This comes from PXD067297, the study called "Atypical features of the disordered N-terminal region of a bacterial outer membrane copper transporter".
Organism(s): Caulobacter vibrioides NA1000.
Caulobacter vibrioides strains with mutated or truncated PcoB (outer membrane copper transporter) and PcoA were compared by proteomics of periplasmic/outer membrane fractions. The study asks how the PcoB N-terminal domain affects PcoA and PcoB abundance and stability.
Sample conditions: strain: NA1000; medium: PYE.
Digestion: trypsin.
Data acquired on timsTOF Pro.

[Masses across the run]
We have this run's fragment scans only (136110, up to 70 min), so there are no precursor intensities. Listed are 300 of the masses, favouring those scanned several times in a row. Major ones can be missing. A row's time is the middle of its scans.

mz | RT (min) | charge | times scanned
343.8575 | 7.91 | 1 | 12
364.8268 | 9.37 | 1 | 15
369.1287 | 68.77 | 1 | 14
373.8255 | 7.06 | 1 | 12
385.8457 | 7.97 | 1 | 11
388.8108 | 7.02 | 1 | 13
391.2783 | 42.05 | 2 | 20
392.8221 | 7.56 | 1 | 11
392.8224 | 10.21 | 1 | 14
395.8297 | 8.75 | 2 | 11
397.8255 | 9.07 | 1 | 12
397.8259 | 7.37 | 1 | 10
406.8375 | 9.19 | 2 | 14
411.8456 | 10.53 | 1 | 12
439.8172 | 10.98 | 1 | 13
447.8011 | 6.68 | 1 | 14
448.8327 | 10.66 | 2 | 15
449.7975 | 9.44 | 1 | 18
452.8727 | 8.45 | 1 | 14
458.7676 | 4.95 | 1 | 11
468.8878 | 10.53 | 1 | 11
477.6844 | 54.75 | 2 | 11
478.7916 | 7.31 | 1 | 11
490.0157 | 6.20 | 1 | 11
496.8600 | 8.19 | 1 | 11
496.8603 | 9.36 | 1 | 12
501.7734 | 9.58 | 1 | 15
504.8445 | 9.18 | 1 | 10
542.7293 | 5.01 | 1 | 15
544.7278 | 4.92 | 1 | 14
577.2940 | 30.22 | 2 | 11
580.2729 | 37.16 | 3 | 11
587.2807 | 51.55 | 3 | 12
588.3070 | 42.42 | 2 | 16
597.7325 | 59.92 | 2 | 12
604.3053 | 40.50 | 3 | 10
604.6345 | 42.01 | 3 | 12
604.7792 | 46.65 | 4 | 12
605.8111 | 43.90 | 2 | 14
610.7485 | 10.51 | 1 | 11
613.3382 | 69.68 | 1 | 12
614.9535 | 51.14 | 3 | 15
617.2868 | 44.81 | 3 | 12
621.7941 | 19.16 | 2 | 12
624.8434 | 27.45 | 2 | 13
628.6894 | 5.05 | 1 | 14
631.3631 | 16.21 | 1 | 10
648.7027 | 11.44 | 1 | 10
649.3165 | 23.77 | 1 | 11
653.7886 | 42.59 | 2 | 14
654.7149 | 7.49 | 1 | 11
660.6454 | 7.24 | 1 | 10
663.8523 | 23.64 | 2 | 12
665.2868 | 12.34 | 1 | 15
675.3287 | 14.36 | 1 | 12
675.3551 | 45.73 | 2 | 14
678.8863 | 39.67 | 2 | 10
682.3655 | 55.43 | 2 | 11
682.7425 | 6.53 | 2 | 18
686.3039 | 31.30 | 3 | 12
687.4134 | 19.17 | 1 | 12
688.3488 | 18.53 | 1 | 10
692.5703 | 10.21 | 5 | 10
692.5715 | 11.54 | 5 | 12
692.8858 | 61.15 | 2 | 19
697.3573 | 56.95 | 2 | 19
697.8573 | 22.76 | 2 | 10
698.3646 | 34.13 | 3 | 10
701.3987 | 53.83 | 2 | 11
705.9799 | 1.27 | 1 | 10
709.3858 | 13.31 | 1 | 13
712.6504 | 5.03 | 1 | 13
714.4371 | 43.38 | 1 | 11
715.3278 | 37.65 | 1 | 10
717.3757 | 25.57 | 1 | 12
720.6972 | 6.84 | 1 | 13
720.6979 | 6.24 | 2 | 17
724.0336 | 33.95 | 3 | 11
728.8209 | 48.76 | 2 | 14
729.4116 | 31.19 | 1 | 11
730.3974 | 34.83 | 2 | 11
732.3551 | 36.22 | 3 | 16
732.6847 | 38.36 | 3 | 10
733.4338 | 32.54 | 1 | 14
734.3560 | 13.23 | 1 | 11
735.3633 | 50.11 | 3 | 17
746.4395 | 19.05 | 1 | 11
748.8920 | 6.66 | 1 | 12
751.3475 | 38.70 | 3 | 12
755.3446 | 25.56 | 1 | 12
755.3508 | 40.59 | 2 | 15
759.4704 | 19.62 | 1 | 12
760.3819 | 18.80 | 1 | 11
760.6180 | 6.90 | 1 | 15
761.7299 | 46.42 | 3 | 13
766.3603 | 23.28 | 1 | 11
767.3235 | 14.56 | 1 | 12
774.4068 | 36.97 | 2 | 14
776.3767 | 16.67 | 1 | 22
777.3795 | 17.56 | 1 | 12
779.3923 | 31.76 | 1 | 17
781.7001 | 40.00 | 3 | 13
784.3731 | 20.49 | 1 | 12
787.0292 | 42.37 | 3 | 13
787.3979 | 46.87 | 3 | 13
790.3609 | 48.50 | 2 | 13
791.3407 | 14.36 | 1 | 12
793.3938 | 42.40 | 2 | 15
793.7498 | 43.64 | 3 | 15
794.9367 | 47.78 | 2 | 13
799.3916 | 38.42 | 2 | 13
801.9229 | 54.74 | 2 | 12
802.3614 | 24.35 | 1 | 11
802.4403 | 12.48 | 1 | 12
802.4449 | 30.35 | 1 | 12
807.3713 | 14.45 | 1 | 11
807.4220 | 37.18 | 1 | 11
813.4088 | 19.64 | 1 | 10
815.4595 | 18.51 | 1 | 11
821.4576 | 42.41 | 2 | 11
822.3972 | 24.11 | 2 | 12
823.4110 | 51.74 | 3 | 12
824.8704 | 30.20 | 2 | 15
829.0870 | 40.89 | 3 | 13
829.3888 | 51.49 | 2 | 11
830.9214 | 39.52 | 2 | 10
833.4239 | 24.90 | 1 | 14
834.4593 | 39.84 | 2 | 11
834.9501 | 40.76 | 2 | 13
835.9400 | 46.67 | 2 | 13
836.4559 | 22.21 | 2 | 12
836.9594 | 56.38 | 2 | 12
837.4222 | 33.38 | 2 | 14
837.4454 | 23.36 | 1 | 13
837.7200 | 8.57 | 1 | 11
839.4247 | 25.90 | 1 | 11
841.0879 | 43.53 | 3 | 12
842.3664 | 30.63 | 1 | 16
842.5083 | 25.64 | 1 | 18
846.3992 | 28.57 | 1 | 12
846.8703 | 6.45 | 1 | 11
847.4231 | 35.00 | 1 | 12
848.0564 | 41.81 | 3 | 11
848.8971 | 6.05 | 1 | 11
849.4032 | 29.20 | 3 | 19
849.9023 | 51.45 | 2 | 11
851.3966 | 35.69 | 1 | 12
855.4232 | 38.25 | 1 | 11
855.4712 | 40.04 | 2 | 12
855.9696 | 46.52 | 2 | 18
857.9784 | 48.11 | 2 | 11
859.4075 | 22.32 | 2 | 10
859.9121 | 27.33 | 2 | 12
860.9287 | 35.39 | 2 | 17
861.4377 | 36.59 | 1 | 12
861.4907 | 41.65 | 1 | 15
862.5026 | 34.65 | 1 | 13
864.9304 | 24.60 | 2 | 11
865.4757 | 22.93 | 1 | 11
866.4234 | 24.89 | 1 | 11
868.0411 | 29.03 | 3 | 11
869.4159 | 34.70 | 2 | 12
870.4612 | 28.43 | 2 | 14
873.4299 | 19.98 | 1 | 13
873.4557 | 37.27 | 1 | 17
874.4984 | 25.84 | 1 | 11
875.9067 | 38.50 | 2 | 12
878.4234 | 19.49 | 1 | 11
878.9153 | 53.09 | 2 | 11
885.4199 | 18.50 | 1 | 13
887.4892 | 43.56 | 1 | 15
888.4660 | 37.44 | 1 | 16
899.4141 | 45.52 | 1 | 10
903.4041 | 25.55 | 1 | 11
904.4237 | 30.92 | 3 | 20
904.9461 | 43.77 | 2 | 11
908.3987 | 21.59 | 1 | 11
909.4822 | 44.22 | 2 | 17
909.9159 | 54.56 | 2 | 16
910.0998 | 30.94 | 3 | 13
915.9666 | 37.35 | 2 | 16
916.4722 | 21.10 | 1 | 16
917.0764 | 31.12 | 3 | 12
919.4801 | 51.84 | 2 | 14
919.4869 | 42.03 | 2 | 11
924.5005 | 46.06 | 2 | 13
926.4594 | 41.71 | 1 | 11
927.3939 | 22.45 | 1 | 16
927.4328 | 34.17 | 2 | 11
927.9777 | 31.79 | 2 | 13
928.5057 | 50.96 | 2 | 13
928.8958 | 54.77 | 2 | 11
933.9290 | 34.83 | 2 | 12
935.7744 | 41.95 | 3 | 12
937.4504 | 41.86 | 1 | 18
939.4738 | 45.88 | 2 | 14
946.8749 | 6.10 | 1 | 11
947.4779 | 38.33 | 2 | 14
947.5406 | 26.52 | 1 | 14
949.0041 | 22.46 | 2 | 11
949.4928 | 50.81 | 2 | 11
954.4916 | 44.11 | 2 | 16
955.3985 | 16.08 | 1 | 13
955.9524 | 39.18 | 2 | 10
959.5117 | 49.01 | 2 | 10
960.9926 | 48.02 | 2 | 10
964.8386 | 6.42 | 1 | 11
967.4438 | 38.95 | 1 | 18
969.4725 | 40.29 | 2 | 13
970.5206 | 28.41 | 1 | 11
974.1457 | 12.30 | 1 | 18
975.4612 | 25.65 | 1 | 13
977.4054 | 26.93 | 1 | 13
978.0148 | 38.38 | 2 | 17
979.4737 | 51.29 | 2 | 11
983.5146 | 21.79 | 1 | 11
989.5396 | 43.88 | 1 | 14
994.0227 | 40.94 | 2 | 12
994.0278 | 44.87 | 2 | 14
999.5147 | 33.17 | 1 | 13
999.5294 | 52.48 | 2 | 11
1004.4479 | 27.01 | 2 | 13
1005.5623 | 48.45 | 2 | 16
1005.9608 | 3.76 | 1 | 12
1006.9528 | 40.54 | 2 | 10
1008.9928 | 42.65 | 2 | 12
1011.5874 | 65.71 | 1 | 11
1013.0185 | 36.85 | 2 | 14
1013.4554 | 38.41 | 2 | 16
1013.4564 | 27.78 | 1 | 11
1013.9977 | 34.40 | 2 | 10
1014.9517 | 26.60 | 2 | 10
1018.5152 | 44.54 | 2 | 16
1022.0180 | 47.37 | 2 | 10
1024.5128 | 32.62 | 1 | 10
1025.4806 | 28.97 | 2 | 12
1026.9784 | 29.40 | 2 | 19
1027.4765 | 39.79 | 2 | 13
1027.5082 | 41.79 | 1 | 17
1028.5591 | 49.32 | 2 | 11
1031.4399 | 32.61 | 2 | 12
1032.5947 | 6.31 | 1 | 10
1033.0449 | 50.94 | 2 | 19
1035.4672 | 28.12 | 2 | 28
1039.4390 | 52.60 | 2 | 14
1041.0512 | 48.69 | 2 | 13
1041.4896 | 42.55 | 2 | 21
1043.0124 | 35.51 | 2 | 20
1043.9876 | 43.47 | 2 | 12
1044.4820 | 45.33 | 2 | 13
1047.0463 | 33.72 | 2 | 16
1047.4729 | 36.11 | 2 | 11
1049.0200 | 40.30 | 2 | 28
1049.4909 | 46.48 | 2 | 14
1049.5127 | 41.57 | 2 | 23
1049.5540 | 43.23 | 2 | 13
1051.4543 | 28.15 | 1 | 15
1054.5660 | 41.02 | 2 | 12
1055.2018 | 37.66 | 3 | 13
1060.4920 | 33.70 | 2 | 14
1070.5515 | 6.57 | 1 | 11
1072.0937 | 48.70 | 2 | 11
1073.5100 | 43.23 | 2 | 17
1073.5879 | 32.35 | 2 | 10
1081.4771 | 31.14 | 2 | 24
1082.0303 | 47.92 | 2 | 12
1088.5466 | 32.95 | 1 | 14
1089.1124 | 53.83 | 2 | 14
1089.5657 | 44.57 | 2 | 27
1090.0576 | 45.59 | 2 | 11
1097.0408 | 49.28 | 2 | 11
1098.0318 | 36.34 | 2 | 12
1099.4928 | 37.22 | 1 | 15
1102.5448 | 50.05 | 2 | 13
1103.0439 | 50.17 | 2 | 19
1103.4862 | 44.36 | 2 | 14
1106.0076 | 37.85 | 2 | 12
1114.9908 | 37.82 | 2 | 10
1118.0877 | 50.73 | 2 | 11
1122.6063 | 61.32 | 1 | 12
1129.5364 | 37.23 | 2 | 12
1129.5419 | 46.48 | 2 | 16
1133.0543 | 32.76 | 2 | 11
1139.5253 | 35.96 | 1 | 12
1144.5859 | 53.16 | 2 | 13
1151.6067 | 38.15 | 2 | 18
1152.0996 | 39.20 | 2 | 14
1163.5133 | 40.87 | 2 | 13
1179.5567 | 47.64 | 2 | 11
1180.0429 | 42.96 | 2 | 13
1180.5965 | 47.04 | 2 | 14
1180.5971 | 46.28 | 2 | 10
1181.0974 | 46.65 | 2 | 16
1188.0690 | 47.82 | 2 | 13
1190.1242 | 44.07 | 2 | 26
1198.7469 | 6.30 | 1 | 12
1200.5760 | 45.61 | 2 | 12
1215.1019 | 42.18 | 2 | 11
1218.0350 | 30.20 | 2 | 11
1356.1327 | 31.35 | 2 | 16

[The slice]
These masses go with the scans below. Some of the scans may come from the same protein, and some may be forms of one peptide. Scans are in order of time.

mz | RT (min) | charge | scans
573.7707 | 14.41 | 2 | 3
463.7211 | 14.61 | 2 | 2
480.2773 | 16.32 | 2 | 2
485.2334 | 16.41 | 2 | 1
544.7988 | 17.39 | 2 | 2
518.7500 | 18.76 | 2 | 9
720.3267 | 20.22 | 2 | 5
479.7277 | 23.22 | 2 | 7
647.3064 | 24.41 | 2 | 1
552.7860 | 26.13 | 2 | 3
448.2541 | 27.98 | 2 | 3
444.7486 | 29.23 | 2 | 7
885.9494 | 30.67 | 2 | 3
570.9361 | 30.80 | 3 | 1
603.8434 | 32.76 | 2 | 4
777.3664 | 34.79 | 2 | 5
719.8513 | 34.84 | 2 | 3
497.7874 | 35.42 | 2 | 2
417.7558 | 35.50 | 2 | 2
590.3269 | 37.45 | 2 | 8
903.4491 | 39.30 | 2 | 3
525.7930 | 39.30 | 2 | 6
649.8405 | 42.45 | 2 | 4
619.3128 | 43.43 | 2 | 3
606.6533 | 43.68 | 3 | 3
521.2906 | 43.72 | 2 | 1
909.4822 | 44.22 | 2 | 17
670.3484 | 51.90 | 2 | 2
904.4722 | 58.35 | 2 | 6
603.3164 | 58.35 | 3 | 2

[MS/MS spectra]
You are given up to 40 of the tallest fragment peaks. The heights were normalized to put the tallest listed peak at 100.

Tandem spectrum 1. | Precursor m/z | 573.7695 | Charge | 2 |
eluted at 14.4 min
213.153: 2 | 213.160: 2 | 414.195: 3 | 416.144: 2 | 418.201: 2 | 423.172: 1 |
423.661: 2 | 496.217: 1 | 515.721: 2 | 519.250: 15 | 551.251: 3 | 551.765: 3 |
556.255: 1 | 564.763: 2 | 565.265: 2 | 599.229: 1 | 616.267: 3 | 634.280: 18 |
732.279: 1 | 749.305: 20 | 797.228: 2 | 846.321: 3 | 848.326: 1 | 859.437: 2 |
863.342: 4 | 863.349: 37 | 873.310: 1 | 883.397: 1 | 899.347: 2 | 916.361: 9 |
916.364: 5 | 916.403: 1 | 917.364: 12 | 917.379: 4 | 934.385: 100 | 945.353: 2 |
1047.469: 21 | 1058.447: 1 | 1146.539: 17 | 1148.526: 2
Ranked matches:
1) VLANDDTQDR - confident
Labelled peaks: [(213.160, "b2"), (414.195, "internal LAND"), (416.144, "internal ANDD"), (418.201, "y3"), (423.172, "y7-H2O++"), (423.661, "y7-NH3++"), (515.721, "y9-NH3++"), (519.250, "y4"), (564.763, "prec-H2O++"), (565.265, "prec-NH3++"), (616.267, "y5-H2O"), (634.280, "y5"), (732.279, "y6-NH3"), (749.305, "y6"), (846.321, "y7-NH3"), (863.349, "y7"), (916.364, "y8-H2O"), (917.364, "y8-NH3"), (934.385, "y8"), (1047.469, "y9"), (1146.539, "prec")]

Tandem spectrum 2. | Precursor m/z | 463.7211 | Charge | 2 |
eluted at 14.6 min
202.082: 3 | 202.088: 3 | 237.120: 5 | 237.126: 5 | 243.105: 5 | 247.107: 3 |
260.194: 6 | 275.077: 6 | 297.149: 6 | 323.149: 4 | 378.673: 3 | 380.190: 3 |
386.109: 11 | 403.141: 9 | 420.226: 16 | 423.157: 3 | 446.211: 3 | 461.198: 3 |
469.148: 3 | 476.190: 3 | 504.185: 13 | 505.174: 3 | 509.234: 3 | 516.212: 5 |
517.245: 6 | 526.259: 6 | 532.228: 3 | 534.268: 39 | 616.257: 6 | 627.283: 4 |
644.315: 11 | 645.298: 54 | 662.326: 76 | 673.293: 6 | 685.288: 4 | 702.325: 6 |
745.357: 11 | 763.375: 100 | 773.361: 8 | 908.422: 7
Ranked matches:
1) YTQNC(cam)IK - confident
Labelled peaks: [(247.107, "b2-H2O"), (260.194, "y2"), (275.077, "internal NC(cam)"), (403.141, "internal QNC(cam)"), (420.226, "y3"), (504.185, "internal TQNC(cam)"), (517.245, "y4-NH3"), (534.268, "y4"), (645.298, "y5-NH3"), (662.326, "y5"), (745.357, "y6-H2O"), (763.375, "y6")]

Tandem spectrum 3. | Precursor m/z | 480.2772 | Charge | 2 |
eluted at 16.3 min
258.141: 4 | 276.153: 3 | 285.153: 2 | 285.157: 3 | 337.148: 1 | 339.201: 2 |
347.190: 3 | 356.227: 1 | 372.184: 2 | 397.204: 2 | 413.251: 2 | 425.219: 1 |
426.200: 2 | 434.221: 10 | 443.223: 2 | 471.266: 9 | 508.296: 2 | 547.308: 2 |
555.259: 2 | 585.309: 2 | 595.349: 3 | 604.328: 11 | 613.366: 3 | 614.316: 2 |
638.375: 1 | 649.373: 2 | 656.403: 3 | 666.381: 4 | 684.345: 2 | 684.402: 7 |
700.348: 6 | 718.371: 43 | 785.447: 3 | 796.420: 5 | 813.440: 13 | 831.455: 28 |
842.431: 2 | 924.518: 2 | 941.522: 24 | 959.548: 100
Ranked matches:
1) KLNGLSAEK - confident
Labelled peaks: [(258.141, "y2-H2O"), (276.153, "y2"), (285.153, "internal LNG"), (339.201, "b3-NH3"), (347.190, "y3"), (356.227, "b3"), (372.184, "internal NGLS"), (413.251, "b4"), (434.221, "y4"), (471.266, "prec-H2O++"), (547.308, "y5"), (595.349, "b6-H2O"), (604.328, "y6"), (613.366, "b6"), (656.403, "a7"), (666.381, "b7-H2O"), (684.402, "b7"), (718.371, "y7"), (785.447, "a8"), (796.420, "b8-NH3"), (813.440, "b8"), (831.455, "y8"), (959.548, "prec")]

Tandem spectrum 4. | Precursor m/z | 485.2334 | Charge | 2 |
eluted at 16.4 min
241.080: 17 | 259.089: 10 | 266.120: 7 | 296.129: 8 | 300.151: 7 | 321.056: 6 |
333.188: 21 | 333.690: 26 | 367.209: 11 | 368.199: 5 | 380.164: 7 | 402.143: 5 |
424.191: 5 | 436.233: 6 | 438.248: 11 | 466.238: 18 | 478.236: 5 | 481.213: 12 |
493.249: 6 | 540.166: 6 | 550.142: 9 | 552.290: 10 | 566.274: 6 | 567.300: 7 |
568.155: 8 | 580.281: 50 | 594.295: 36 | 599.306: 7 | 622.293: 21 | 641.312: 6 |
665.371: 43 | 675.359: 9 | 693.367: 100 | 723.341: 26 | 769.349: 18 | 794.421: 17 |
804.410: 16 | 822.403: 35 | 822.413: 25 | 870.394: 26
Ranked matches:
1) VTGHAGGLEE - confident
Labelled peaks: [(259.089, "y2-H2O"), (438.248, "a5"), (466.238, "b5"), (552.290, "a7"), (580.281, "b7"), (665.371, "a8"), (675.359, "b8-H2O"), (693.367, "b8"), (769.349, "y8"), (804.410, "b9-H2O"), (822.413, "b9"), (870.394, "y9")]

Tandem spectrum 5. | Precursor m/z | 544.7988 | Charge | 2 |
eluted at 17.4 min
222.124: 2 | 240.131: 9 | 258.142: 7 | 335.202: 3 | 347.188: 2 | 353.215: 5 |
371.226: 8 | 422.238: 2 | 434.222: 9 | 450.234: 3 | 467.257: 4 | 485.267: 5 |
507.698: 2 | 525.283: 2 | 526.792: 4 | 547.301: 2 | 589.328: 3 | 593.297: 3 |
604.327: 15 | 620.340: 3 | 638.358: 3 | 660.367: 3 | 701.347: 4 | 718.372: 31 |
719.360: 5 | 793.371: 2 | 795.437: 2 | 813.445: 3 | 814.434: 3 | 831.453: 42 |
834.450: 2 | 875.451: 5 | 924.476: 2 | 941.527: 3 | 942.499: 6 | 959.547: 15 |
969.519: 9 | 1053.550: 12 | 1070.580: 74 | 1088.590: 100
Compared with scan 3, the neutral mass is about 129.04 Da heavier. Recurring here: scan 3's y3, y4, y5, y6, y7 and y8. Moved by the same mass: scan 3's b3 to 485.267 (b4 here), b7 to 813.445 (b8 here), b8 to 942.499 (b9 here).
Ranked matches:
1) EKLNGLSAEK - confident
Labelled peaks: [(240.131, "b2-H2O"), (258.142, "b2"), (347.188, "y3"), (353.215, "b3-H2O"), (371.226, "b3"), (434.222, "y4"), (467.257, "b4-H2O"), (485.267, "b4"), (547.301, "y5"), (604.327, "y6"), (638.358, "b6-NH3"), (701.347, "y7-NH3"), (718.372, "y7"), (795.437, "b8-H2O"), (813.445, "b8"), (814.434, "y8-NH3"), (831.453, "y8"), (924.476, "b9-H2O"), (941.527, "y9-H2O"), (942.499, "b9"), (959.547, "y9"), (1088.590, "prec")]

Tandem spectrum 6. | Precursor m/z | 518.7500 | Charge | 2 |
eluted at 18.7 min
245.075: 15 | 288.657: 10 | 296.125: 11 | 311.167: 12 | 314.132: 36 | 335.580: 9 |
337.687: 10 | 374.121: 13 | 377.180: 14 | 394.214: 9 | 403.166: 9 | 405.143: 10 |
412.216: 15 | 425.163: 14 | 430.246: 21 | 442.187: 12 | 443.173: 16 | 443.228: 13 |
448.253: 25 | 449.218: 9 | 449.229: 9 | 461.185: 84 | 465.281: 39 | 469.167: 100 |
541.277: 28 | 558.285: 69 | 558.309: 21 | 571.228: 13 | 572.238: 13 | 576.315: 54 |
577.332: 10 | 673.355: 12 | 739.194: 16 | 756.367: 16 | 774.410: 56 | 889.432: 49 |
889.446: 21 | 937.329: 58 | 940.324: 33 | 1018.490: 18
Ranked matches:
1) KATFQPTDE - confident
Labelled peaks: [(245.075, "y2-H2O"), (288.657, "b5++"), (296.125, "internal PTD-H2O"), (314.132, "internal PTD"), (377.180, "internal TFQ"), (430.246, "b4-H2O"), (443.173, "y4-H2O"), (448.253, "b4"), (461.185, "y4"), (558.309, "b5-H2O"), (571.228, "y5-H2O"), (576.315, "b5"), (673.355, "b6"), (774.410, "b7"), (889.446, "b8")]

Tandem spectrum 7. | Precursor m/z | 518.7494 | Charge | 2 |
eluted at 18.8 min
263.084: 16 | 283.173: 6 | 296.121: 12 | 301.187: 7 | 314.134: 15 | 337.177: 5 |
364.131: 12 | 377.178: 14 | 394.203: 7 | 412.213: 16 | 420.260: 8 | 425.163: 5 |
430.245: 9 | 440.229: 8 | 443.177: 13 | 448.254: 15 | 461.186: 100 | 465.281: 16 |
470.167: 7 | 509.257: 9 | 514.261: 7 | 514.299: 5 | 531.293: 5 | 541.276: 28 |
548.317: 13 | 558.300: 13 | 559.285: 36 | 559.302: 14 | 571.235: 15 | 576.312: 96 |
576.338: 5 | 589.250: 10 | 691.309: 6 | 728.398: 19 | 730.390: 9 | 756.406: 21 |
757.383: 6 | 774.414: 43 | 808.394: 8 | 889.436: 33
The same precursor as scan 6 and at about the same time. Shared peaks include that scan's b4, b5, b7, b8 and y4.
Ranked matches:
1) KATFQPTDE - confident
Labelled peaks: [(263.084, "y2"), (283.173, "b3-H2O"), (296.121, "internal PTD-H2O"), (301.187, "b3"), (314.134, "internal PTD"), (364.131, "y3"), (377.178, "internal TFQ"), (420.260, "a4"), (430.245, "b4-H2O"), (443.177, "y4-H2O"), (448.254, "b4"), (461.186, "y4"), (548.317, "a5"), (558.300, "b5-H2O"), (559.285, "b5-NH3"), (571.235, "y5-H2O"), (576.312, "b5"), (589.250, "y5"), (756.406, "b7-H2O"), (757.383, "b7-NH3"), (774.414, "b7"), (889.436, "b8")]

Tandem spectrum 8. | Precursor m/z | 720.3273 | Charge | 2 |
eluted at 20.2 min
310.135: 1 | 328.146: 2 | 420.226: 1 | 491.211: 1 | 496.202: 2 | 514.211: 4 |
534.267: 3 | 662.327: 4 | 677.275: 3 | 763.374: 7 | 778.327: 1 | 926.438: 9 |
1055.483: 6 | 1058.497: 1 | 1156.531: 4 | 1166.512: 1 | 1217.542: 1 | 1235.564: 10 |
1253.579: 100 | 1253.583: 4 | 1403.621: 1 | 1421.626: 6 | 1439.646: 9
Compared with scan 2, this peptide measures about 513.21 Da heavier. Shared peaks include scan 2's y3, y4, y5 and y6.
Ranked matches:
1) GEPTEYTQNC(cam)IK - confident
Labelled peaks: [(420.226, "y3"), (491.211, "internal PTEY"), (496.202, "b5-H2O"), (514.211, "b5"), (534.267, "y4"), (662.327, "y5"), (677.275, "b6"), (763.374, "y6"), (778.327, "b7"), (926.438, "y7"), (1055.483, "y8"), (1156.531, "y9"), (1235.564, "y10-H2O"), (1253.583, "y10"), (1439.646, "prec")]

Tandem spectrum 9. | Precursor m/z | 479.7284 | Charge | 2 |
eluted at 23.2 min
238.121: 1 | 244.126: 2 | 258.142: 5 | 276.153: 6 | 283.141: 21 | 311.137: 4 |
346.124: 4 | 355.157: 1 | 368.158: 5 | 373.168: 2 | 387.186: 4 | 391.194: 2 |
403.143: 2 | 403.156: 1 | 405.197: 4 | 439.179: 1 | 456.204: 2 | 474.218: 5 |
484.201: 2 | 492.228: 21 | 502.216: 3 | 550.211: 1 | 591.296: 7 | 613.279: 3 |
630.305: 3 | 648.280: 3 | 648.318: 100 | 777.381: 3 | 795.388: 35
Ranked matches:
1) YFGVSEEK - confident
Labelled peaks: [(244.126, "internal GVS"), (258.142, "y2-H2O"), (276.153, "y2"), (283.141, "a2"), (311.137, "b2"), (346.124, "internal SEE"), (368.158, "b3"), (373.168, "internal GVSE"), (387.186, "y3-H2O"), (391.194, "internal FGVS"), (405.197, "y3"), (474.218, "y4-H2O"), (492.228, "y4"), (591.296, "y5"), (630.305, "y6-H2O"), (648.318, "y6"), (777.381, "y7-H2O"), (795.388, "y7")]

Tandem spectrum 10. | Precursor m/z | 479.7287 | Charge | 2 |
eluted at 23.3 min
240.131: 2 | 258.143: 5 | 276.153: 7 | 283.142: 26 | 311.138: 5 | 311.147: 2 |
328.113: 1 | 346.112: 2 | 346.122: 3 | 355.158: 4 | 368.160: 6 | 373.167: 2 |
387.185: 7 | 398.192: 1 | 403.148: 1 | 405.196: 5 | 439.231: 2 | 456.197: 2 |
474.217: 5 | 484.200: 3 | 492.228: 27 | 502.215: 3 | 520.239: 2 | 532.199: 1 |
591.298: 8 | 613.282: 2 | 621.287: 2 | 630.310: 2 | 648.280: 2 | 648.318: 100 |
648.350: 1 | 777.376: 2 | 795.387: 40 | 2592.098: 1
Same precursor as scan 9 and at about the same time. Recurring here: that scan's b2, b3, y2, y3, y4, y5, y6 and y7.
Ranked matches:
1) YFGVSEEK - confident
Labelled peaks: [(258.143, "y2-H2O"), (276.153, "y2"), (283.142, "a2"), (311.138, "b2"), (328.113, "internal SEE-H2O"), (346.122, "internal SEE"), (368.160, "b3"), (387.185, "y3-H2O"), (398.192, "y7++"), (405.196, "y3"), (474.217, "y4-H2O"), (492.228, "y4"), (591.298, "y5"), (630.310, "y6-H2O"), (648.318, "y6"), (777.376, "y7-H2O"), (795.387, "y7")]

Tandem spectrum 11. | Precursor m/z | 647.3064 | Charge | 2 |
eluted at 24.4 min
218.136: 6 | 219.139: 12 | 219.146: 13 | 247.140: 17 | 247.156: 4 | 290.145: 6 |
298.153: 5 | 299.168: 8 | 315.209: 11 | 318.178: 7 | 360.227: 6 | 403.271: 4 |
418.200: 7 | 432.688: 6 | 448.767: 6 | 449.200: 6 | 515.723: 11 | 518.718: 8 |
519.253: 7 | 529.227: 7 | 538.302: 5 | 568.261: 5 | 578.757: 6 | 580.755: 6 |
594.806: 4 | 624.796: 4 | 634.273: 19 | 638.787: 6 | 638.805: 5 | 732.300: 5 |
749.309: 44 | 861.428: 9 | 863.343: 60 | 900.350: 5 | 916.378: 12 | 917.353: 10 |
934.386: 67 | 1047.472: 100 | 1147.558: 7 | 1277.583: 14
Relative to scan 1, the neutral mass is about 147.07 Da heavier. Shared peaks include scan 1's y3, y4, y5, y6, y7, y8 and y9. Moved by the same mass: that scan's b2 to 360.227 (b3 here).
Ranked matches:
1) FVLANDDTQDR - confident
Labelled peaks: [(219.146, "a2"), (247.140, "b2"), (290.145, "y2"), (299.168, "internal LAN"), (360.227, "b3"), (418.200, "y3"), (515.723, "y9-NH3++"), (519.253, "y4"), (634.273, "y5"), (638.787, "prec-NH3++"), (749.309, "y6"), (863.343, "y7"), (916.378, "y8-H2O"), (917.353, "y8-NH3"), (934.386, "y8"), (1047.472, "y9")]

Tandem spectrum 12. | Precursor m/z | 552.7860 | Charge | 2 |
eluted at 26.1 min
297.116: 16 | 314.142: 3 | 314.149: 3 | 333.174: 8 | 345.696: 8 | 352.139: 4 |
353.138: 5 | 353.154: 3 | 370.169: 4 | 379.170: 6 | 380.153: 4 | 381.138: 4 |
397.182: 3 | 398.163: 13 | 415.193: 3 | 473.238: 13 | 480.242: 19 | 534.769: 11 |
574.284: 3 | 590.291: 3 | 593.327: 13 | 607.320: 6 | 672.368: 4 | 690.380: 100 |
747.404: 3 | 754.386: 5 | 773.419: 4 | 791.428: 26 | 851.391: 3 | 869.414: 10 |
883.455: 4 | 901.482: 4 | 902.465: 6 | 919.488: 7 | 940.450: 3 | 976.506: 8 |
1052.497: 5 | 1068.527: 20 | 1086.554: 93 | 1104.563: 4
Ranked matches:
1) QGQTPLFDAK - confident
Labelled peaks: [(297.116, "b3-NH3"), (314.149, "b3"), (333.174, "y3"), (345.696, "y6++"), (397.182, "b4-H2O"), (398.163, "b4-NH3"), (415.193, "b4"), (473.238, "internal PLFD"), (480.242, "y4"), (593.327, "y5"), (607.320, "b6-H2O"), (672.368, "y6-H2O"), (690.380, "y6"), (754.386, "b7-H2O"), (773.419, "y7-H2O"), (791.428, "y7"), (869.414, "b8-H2O"), (901.482, "y8-H2O"), (902.465, "y8-NH3"), (919.488, "y8"), (940.450, "b9-H2O"), (976.506, "y9"), (1104.563, "prec")]

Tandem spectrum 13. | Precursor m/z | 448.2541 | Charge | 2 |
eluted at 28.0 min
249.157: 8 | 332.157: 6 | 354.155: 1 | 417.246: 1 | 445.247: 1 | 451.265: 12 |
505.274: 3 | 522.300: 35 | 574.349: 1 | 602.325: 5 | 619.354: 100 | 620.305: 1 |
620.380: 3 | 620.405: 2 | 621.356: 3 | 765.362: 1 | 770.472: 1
Ranked matches:
1) YIPAYIR - probable
Labelled peaks: [(249.157, "a2"), (445.247, "b4"), (451.265, "y3"), (505.274, "y4-NH3"), (522.300, "y4"), (602.325, "y5-NH3"), (619.354, "y5")]

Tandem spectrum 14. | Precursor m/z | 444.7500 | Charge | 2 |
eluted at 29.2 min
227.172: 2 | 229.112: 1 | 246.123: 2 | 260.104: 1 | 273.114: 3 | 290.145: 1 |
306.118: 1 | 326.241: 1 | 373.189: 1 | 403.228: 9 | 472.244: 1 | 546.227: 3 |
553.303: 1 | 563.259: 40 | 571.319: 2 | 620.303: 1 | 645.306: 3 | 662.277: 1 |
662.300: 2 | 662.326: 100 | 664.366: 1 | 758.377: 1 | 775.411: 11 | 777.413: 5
Ranked matches:
1) LIVC(cam)IDR - confident
Labelled peaks: [(227.172, "b2"), (260.104, "internal VC(cam)"), (290.145, "y2"), (326.241, "b3"), (373.189, "internal IVC(cam)"), (403.228, "y3"), (546.227, "y4-NH3"), (563.259, "y4"), (662.326, "y5"), (758.377, "y6-NH3"), (775.411, "y6")]

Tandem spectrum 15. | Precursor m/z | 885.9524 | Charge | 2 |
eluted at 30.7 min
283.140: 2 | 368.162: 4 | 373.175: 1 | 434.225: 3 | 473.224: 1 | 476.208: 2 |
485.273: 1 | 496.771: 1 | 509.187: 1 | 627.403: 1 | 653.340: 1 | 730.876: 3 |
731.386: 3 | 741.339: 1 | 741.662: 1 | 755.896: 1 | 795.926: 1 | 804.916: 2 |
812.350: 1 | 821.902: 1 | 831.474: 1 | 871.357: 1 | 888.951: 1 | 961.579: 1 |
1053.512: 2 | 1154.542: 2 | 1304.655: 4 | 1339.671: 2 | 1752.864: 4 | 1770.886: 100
Ranked matches:
1) YFGVSEEKLNGLSAEK - probable
Labelled peaks: [(283.140, "a2"), (368.162, "b3"), (434.225, "y4"), (730.876, "y14++"), (812.350, "b7"), (1053.512, "b9"), (1304.655, "y12"), (1770.886, "prec")]

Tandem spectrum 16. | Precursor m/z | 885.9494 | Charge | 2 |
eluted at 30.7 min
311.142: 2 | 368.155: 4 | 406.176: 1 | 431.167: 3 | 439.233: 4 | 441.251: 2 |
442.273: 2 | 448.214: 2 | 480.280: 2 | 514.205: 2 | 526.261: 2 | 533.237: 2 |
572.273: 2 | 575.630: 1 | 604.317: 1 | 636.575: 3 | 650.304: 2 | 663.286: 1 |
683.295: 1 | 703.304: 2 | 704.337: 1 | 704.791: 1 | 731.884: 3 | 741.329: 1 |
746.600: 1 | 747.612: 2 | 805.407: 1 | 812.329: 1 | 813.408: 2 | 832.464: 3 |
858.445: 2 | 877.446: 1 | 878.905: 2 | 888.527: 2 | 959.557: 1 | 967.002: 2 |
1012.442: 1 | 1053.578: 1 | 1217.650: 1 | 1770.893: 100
Compared with scan 10, this peptide measures about 812.44 Da heavier. The peaks in common include scan 10's b2 and b3. Shifted by that mass: that scan's y3 to 1217.650 (y11 here).
Ranked matches:
1) YFGVSEEKLNGLSAEK - possible
Labelled peaks: [(311.142, "b2"), (368.155, "b3"), (480.280, "y9++"), (683.295, "b6"), (704.337, "b13-NH3++"), (877.446, "prec-NH3++"), (959.557, "y9"), (1217.650, "y11"), (1770.893, "prec")]

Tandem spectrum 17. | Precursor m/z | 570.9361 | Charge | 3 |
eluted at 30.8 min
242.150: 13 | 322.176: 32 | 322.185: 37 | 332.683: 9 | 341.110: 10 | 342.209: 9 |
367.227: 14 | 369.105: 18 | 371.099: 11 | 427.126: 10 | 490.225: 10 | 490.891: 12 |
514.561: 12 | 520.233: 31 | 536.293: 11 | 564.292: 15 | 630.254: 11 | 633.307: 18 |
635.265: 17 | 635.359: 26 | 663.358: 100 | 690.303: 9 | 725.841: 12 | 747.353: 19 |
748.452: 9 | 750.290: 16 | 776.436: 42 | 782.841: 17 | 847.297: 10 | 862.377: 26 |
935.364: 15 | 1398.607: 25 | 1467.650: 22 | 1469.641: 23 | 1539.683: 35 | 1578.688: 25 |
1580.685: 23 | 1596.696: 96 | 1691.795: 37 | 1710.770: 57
Ranked matches:
1) RYPFVLANDDTQ(deam)DR - probable
Labelled peaks: [(520.233, "y4"), (536.293, "a4"), (564.292, "b4"), (635.265, "y5"), (635.359, "a5"), (663.358, "b5"), (748.452, "a6"), (750.290, "y6"), (776.436, "b6"), (847.297, "y7-NH3"), (935.364, "y8")]

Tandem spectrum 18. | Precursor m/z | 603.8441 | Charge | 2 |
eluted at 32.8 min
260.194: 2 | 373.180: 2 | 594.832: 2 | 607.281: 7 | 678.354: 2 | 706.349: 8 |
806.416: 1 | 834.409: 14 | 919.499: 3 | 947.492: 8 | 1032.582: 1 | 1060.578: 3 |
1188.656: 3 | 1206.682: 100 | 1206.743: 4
Ranked matches:
1) RTDSFVQILK - confident
Labelled peaks: [(260.194, "y2"), (373.180, "b3"), (594.832, "prec-H2O++"), (607.281, "b5"), (678.354, "a6"), (706.349, "b6"), (806.416, "a7"), (834.409, "b7"), (919.499, "a8"), (947.492, "b8"), (1032.582, "y9-H2O"), (1060.578, "b9"), (1206.682, "prec")]

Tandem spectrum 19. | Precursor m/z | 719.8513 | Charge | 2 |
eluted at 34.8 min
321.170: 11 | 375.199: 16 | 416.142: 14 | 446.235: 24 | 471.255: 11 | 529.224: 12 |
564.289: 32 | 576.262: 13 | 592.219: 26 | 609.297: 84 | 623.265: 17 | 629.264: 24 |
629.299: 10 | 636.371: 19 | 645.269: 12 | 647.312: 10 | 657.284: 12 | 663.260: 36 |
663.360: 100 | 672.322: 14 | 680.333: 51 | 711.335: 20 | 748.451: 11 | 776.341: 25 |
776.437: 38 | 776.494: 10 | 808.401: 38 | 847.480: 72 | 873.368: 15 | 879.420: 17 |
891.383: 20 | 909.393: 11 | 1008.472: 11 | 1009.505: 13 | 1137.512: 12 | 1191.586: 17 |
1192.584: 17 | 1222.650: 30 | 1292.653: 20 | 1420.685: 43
Against scan 17, the neutral mass is about 272.10 Da lighter. Shared peaks include that scan's b4, b5 and b6. Shifted by that mass: scan 17's y8 to 663.260 (y6 here).
Ranked matches:
1) RYPFVLANDDTQ - probable
Labelled peaks: [(416.142, "internal ANDD"), (564.289, "b4"), (592.219, "y5"), (663.260, "y6"), (663.360, "b5"), (711.335, "prec-NH3++"), (748.451, "a6"), (776.341, "y7"), (776.437, "b6"), (847.480, "b7"), (1191.586, "b10"), (1192.584, "b10 isotope")]

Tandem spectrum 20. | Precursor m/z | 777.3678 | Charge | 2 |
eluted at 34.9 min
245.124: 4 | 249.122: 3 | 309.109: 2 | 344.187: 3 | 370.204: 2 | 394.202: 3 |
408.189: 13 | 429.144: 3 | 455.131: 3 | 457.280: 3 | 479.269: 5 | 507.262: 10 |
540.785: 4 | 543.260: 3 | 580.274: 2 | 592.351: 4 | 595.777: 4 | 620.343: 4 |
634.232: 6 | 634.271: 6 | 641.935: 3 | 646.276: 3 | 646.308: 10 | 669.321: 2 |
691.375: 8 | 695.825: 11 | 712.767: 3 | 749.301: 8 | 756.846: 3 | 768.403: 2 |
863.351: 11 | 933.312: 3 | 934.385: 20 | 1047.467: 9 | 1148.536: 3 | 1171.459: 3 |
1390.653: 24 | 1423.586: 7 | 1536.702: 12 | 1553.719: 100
Compared with scan 11, this peptide measures about 260.12 Da heavier. Shared peaks include that scan's y5, y6, y7, y8 and y9. Moved by the same mass: scan 11's b2 to 507.262 (b4 here), b3 to 620.343 (b5 here).
Ranked matches:
1) YPFVLANDDTQDR - confident
Labelled peaks: [(408.189, "b3"), (457.280, "internal PFVL"), (507.262, "b4"), (592.351, "a5"), (620.343, "b5"), (634.271, "y5"), (691.375, "b6"), (695.825, "y12++"), (749.301, "y6"), (863.351, "y7"), (934.385, "y8"), (1047.467, "y9"), (1390.653, "y12"), (1553.719, "prec")]

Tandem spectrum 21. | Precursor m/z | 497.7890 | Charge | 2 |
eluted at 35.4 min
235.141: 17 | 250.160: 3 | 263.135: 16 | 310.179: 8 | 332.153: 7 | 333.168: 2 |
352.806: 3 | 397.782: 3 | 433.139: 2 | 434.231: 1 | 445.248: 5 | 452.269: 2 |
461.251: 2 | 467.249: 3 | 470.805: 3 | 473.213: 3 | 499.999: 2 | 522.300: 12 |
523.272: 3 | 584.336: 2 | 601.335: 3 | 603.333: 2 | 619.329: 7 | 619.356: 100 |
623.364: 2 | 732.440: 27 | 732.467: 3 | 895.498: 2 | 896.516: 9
Ranked matches:
1) VYIPAYIR - confident
Labelled peaks: [(235.141, "a2"), (263.135, "b2"), (310.179, "y5++"), (434.231, "y3-NH3"), (522.300, "y4"), (619.356, "y5"), (732.440, "y6"), (895.498, "y7")]

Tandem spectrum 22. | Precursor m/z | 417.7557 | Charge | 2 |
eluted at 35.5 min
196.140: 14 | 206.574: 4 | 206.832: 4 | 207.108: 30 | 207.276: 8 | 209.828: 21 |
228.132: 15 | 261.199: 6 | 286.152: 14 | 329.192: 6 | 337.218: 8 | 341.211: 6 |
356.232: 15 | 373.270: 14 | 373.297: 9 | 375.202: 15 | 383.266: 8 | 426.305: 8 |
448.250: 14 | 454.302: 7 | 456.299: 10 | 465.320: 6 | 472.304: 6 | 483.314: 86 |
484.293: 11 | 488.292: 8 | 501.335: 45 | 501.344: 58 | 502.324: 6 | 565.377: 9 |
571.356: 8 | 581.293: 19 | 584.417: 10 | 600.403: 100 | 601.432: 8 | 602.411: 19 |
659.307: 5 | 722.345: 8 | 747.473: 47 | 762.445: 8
Ranked matches:
1) SFVQILK - probable
Labelled peaks: [(375.202, "internal FVQ"), (454.302, "internal VQIL"), (501.344, "y4"), (600.403, "y5"), (747.473, "y6")]

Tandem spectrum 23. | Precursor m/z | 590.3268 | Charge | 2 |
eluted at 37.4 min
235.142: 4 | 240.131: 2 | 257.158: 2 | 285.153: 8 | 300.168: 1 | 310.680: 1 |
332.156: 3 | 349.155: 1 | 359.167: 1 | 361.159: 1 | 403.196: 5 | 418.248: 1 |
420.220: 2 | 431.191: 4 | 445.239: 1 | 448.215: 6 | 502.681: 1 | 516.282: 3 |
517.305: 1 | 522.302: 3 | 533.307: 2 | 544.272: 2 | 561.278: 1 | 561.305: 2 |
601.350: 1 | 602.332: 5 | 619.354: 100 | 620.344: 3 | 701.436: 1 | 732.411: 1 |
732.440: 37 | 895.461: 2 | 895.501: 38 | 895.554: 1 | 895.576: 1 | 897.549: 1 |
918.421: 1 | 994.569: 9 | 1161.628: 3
Against scan 21, this peptide measures about 185.08 Da heavier. Shared peaks include that scan's y4, y5, y6 and y7. Shifted by that mass: that scan's b2 to 448.215 (b4 here).
Ranked matches:
1) ANVYIPAYIR - confident
Labelled peaks: [(257.158, "a3"), (285.153, "b3"), (420.220, "a4"), (431.191, "b4-NH3"), (448.215, "b4"), (522.302, "y4"), (533.307, "a5"), (544.272, "b5-NH3"), (561.305, "b5"), (602.332, "y5-NH3"), (619.354, "y5"), (732.440, "y6"), (895.501, "y7"), (994.569, "y8")]

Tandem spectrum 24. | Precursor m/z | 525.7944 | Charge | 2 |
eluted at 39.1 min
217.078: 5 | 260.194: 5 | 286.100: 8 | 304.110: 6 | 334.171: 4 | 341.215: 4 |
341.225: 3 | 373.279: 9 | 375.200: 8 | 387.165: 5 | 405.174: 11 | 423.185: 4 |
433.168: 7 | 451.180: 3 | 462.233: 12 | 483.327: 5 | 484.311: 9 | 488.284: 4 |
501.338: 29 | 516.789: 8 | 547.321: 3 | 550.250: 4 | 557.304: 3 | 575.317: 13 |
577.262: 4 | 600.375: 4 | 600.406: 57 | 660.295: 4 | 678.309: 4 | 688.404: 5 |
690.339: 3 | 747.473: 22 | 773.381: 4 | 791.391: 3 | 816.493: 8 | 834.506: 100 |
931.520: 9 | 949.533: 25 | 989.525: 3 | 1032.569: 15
Relative to scan 18, the neutral mass is about 156.10 Da lighter. Recurring here: that scan's y2. Moved by the same mass: that scan's b3 to 217.078 (b2 here), b5 to 451.180 (b4 here), b6 to 550.250 (b5 here), b7 to 678.309 (b6 here), b8 to 791.391 (b7 here).
Ranked matches:
1) TDSFVQILK - confident
Labelled peaks: [(217.078, "b2"), (260.194, "y2"), (286.100, "b3-H2O"), (304.110, "b3"), (341.215, "internal VQI"), (373.279, "y3"), (375.200, "internal FVQ"), (423.185, "a4"), (433.168, "b4-H2O"), (451.180, "b4"), (462.233, "internal SFVQ"), (483.327, "y4-H2O"), (484.311, "y4-NH3"), (488.284, "internal FVQI"), (501.338, "y4"), (516.789, "prec-H2O++"), (550.250, "b5"), (600.406, "y5"), (660.295, "b6-H2O"), (678.309, "b6"), (747.473, "y6"), (773.381, "b7-H2O"), (791.391, "b7"), (816.493, "y7-H2O"), (834.506, "y7"), (931.520, "y8-H2O"), (949.533, "y8")]

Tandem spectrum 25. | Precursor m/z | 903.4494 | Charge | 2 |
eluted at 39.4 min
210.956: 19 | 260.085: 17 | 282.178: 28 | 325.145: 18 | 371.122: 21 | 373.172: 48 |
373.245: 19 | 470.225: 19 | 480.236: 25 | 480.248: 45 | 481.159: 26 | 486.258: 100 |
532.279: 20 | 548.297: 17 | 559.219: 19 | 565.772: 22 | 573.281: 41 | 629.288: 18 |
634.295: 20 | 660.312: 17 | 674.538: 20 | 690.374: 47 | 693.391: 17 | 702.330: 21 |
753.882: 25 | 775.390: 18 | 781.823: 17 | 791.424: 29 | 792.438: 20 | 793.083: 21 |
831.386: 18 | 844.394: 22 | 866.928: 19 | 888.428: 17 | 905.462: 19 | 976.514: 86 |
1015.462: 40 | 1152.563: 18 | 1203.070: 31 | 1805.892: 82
Against scan 12, the neutral mass is about 701.33 Da heavier. Recurring here: scan 12's y4, y6, y7 and y9. Shifted by that mass: that scan's b3 to 1015.462 (b10 here).
Ranked matches:
1) GSDLLSEQGQTPLFDAK - confident
Labelled peaks: [(260.085, "b3"), (373.172, "b4"), (480.248, "y4"), (486.258, "b5"), (573.281, "b6"), (690.374, "y6"), (702.330, "b7"), (791.424, "y7"), (976.514, "y9"), (1015.462, "b10"), (1805.892, "prec")]

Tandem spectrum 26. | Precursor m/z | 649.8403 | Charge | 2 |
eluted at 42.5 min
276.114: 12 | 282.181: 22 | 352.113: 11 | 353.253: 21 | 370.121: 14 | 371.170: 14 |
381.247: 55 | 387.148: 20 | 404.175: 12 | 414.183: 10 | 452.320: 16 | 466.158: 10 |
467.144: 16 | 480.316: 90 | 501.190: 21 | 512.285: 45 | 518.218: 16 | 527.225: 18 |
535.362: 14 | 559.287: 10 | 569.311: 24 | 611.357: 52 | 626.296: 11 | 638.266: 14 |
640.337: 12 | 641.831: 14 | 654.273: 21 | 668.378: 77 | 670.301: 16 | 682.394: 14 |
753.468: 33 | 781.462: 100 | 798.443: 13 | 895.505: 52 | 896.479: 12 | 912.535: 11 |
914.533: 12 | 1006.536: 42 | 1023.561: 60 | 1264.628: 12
Ranked matches:
1) VPLAVMGLNQQE - probable
Labelled peaks: [(276.114, "y2"), (282.181, "internal PLA"), (353.253, "a4"), (381.247, "b4"), (387.148, "y3-NH3"), (404.175, "y3"), (452.320, "a5"), (480.316, "b5"), (501.190, "y4-NH3"), (512.285, "internal PLAVM"), (518.218, "y4"), (569.311, "internal PLAVMG"), (611.357, "b6"), (668.378, "b7"), (753.468, "a8"), (781.462, "b8"), (895.505, "b9"), (1006.536, "b10-NH3"), (1023.561, "b10")]

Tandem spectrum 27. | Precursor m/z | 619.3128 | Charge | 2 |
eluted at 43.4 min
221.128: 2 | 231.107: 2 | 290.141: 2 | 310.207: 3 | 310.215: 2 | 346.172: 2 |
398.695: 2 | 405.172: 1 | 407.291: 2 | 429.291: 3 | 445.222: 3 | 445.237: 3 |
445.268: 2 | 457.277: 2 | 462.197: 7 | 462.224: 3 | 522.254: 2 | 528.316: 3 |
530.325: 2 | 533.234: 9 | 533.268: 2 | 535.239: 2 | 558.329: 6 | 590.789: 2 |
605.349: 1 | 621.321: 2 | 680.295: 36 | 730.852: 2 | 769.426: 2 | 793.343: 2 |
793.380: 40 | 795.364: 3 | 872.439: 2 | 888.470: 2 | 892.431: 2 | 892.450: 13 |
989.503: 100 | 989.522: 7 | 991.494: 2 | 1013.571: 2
Ranked matches:
1) TFPVIFAGDDR - confident
Labelled peaks: [(221.128, "a2"), (290.141, "y2"), (346.172, "b3"), (405.172, "y3"), (445.237, "b4"), (457.277, "internal FPVI"), (462.197, "y4"), (528.316, "internal PVIFA"), (533.234, "y5"), (558.329, "b5"), (680.295, "y6"), (793.380, "y7"), (892.450, "y8"), (989.503, "y9")]

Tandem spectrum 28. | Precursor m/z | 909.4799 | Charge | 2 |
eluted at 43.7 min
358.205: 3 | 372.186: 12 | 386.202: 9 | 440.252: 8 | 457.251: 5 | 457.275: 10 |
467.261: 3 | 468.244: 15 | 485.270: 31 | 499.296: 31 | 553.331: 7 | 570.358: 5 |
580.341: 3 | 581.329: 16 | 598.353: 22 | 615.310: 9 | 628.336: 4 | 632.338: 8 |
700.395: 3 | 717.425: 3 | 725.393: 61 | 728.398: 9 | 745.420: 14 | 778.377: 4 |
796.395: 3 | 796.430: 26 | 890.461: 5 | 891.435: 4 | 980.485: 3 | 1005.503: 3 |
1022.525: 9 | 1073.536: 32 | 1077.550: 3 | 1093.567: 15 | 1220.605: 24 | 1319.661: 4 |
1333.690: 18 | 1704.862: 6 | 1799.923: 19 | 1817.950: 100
Ranked matches:
1) ITGNVLFYNAPEPLNR - confident
Labelled peaks: [(358.205, "a4"), (372.186, "internal TGNV"), (386.202, "b4"), (457.275, "a5"), (467.261, "b5-H2O"), (468.244, "b5-NH3"), (485.270, "b5"), (499.296, "y4"), (570.358, "a6"), (580.341, "b6-H2O"), (581.329, "b6-NH3"), (598.353, "b6"), (628.336, "y5"), (717.425, "a7"), (725.393, "y6"), (728.398, "b7-NH3"), (745.420, "b7"), (796.430, "y7"), (890.461, "b8-H2O"), (1005.503, "b9-NH3"), (1022.525, "b9"), (1073.536, "y9"), (1093.567, "b10"), (1220.605, "y10"), (1319.661, "b12"), (1333.690, "y11"), (1704.862, "y15"), (1817.950, "prec")]

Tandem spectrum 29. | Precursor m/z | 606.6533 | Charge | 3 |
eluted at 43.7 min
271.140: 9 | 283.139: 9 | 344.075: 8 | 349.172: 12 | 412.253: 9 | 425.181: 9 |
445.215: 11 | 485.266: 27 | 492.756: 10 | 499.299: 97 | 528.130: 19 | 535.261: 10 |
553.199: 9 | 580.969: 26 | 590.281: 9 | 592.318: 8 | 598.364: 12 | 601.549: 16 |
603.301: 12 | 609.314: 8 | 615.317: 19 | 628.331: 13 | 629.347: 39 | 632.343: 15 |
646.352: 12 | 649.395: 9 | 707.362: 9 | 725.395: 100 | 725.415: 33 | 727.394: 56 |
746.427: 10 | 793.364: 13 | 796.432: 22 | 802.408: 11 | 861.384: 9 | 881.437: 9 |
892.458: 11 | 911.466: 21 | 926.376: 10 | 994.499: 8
Same neutral mass as scan 28, in a different charge state and at about the same time. The peaks in common include scan 28's b5, b6, y4, y5, y6 and y7.
Ranked matches:
1) ITGNVLFYNAPEPLNR - probable
Labelled peaks: [(271.140, "internal GNV"), (283.139, "internal NAP"), (425.181, "internal FYN"), (485.266, "b5"), (499.299, "y4"), (598.364, "b6"), (628.331, "y5"), (725.395, "y6"), (796.432, "y7"), (802.408, "y14++"), (892.458, "y8-H2O")]

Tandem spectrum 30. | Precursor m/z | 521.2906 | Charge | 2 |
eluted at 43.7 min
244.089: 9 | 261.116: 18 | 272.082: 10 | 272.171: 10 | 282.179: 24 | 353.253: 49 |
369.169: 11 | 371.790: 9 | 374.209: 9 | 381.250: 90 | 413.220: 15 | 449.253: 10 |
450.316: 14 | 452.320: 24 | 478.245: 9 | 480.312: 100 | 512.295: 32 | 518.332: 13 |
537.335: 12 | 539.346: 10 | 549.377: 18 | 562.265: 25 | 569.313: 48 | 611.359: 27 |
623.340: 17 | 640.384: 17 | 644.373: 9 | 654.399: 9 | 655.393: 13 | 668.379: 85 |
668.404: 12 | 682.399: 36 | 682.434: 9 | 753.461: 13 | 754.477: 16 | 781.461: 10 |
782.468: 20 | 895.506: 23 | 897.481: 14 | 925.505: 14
Against scan 26, the neutral mass is about 257.10 Da lighter. Shared peaks include that scan's b4, b5, b6, b7, b8 and b9. Moved by the same mass: that scan's y4 to 261.116 (y2 here).
Ranked matches:
1) VPLAVMGLNQ - confident
Labelled peaks: [(244.089, "y2-NH3"), (261.116, "y2"), (282.179, "internal PLA"), (353.253, "a4"), (381.250, "b4"), (452.320, "a5"), (480.312, "b5"), (562.265, "y5"), (569.313, "internal PLAVMG"), (611.359, "b6"), (640.384, "a7"), (668.379, "b7"), (781.461, "b8"), (895.506, "b9")]

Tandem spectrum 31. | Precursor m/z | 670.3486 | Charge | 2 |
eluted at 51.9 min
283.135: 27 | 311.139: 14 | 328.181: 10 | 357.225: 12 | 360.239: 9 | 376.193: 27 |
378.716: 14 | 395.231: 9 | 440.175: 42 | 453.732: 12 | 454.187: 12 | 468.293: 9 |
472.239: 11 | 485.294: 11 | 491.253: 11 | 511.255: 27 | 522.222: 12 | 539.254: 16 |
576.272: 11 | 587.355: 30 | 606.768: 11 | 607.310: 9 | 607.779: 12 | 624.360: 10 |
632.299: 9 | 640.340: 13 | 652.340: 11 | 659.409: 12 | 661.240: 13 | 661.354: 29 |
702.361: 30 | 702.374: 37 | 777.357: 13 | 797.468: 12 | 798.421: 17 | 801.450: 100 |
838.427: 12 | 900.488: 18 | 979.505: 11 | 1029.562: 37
Ranked matches:
1) YFEVVDDLLAR - confident
Labelled peaks: [(311.139, "b2"), (440.175, "b3"), (511.255, "a4"), (539.254, "b4"), (587.355, "y5"), (661.354, "prec-H2O++"), (702.374, "y6"), (801.450, "y7"), (1029.562, "y9")]

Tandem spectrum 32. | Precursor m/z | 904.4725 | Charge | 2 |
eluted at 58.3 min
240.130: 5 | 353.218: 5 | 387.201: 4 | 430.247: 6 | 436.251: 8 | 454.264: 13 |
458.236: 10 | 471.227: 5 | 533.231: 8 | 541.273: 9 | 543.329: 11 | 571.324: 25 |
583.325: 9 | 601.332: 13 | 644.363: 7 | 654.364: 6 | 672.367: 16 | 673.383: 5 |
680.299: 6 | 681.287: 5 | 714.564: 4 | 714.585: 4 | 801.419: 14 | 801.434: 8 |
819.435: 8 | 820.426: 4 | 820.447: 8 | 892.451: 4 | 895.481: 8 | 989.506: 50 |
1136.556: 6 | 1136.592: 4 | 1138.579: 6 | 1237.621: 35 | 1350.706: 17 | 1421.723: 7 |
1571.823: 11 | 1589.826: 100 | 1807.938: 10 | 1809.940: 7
Against scan 27, this peptide measures about 570.32 Da heavier. The peaks in common include that scan's y5, y6, y8 and y9.
Ranked matches:
1) FAPAALTFPVIFAGDDR - confident
Labelled peaks: [(353.218, "internal PAAL"), (387.201, "b4"), (430.247, "a5"), (454.264, "internal PAALT"), (458.236, "b5"), (533.231, "y5"), (543.329, "a6"), (571.324, "b6"), (601.332, "internal PAALTF"), (654.364, "b7-H2O"), (672.367, "b7"), (680.299, "y6"), (801.434, "b8-H2O"), (819.435, "b8"), (892.451, "y8"), (895.481, "prec-H2O++"), (989.506, "y9"), (1136.556, "y10"), (1237.621, "y11"), (1350.706, "y12"), (1421.723, "y13"), (1571.823, "y15-H2O"), (1589.826, "y15"), (1807.938, "prec")]

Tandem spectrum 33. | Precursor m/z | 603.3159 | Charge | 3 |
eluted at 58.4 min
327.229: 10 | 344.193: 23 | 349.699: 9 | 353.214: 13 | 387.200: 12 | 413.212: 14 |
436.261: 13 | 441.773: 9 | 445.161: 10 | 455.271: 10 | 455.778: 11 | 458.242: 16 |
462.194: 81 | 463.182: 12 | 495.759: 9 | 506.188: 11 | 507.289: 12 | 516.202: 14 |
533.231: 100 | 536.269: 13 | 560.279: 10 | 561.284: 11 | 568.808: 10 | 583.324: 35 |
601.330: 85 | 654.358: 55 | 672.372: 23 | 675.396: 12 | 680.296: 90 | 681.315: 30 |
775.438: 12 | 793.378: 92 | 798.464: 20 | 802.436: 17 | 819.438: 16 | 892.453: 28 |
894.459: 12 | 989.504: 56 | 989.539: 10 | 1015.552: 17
Same neutral mass as scan 32, in a different charge state and at about the same time. Recurring here: that scan's b4, b5, b7, b8, y5, y6, y8 and y9.
Ranked matches:
1) FAPAALTFPVIFAGDDR - confident
Labelled peaks: [(387.200, "b4"), (445.161, "y4-NH3"), (458.242, "b5"), (462.194, "y4"), (516.202, "y5-NH3"), (533.231, "y5"), (560.279, "y10-NH3++"), (601.330, "internal PAALTF"), (654.358, "b7-H2O"), (672.372, "b7"), (680.296, "y6"), (793.378, "y7"), (819.438, "b8"), (892.453, "y8"), (989.504, "y9"), (1015.552, "b10")]

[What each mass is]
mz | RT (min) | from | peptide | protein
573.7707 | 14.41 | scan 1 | VLANDDTQDR | SapC surface layer protein (A0A0H3C4Q7)
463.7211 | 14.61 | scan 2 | YTQNC(cam)IK | SapC surface layer protein (A0A0H3C4Q7)
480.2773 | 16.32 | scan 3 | KLNGLSAEK | SapC surface layer protein (A0A0H3C4Q7)
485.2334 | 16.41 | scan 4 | VTGHAGGLEE | Conserved hypothetical membrane protein (A0A0H3CAA0)
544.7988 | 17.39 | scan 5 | EKLNGLSAEK | SapC surface layer protein (A0A0H3C4Q7)
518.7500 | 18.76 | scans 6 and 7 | KATFQPTDE | SapC surface layer protein (A0A0H3C4Q7)
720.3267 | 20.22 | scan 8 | GEPTEYTQNC(cam)IK | SapC surface layer protein (A0A0H3C4Q7)
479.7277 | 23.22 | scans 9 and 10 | YFGVSEEK | SapC surface layer protein (A0A0H3C4Q7)
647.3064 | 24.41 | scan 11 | FVLANDDTQDR | SapC surface layer protein (A0A0H3C4Q7)
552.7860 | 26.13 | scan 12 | QGQTPLFDAK | SapC surface layer protein (A0A0H3C4Q7)
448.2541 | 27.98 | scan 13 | YIPAYIR | SapC surface layer protein (A0A0H3C4Q7)
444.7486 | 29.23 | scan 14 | LIVC(cam)IDR | SapC surface layer protein (A0A0H3C4Q7)
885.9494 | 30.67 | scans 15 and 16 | YFGVSEEKLNGLSAEK | SapC surface layer protein (A0A0H3C4Q7)
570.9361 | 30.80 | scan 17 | RYPFVLANDDTQ(deam)DR | SapC surface layer protein (A0A0H3C4Q7)
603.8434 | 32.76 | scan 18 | RTDSFVQILK | SapC surface layer protein (A0A0H3C4Q7)
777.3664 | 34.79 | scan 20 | YPFVLANDDTQDR | SapC surface layer protein (A0A0H3C4Q7)
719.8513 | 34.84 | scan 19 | RYPFVLANDDTQ | SapC surface layer protein (A0A0H3C4Q7)
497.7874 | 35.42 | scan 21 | VYIPAYIR | SapC surface layer protein (A0A0H3C4Q7)
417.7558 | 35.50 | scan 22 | SFVQILK | SapC surface layer protein (A0A0H3C4Q7)
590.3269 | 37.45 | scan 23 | ANVYIPAYIR | SapC surface layer protein (A0A0H3C4Q7)
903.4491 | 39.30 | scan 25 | GSDLLSEQGQTPLFDAK | SapC surface layer protein (A0A0H3C4Q7)
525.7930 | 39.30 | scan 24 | TDSFVQILK | SapC surface layer protein (A0A0H3C4Q7)
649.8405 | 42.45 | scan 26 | VPLAVMGLNQQE | SapC surface layer protein (A0A0H3C4Q7)
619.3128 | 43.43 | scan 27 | TFPVIFAGDDR | SapC surface layer protein (A0A0H3C4Q7)
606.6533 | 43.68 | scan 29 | ITGNVLFYNAPEPLNR | SapC surface layer protein (A0A0H3C4Q7)
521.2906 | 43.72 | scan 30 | VPLAVMGLNQ | SapC surface layer protein (A0A0H3C4Q7)
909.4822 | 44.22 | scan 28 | ITGNVLFYNAPEPLNR | SapC surface layer protein (A0A0H3C4Q7)
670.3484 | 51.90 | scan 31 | YFEVVDDLLAR | Lysophospholipase L2 (A0A0H3CAE8)
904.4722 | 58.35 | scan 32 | FAPAALTFPVIFAGDDR | SapC surface layer protein (A0A0H3C4Q7)
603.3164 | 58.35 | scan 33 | FAPAALTFPVIFAGDDR | SapC surface layer protein (A0A0H3C4Q7)

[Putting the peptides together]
- Scans 1, 2, 3, 5, 6, 7, 8, 9, 10, 11, 12, 13, 14, 15, 17, 18, 19, 20, 21, 22, 23, 24, 25, 26, 27, 28, 29, 30, 32 and 33: 26 peptides of SapC surface layer protein (CCNA_00215, A0A0H3C4Q7). These scans cover residues 10-25, 56-84, 96-155, 166-175, 184-192 and 206-221 of its 262 residues. Scan 16 may belong here too.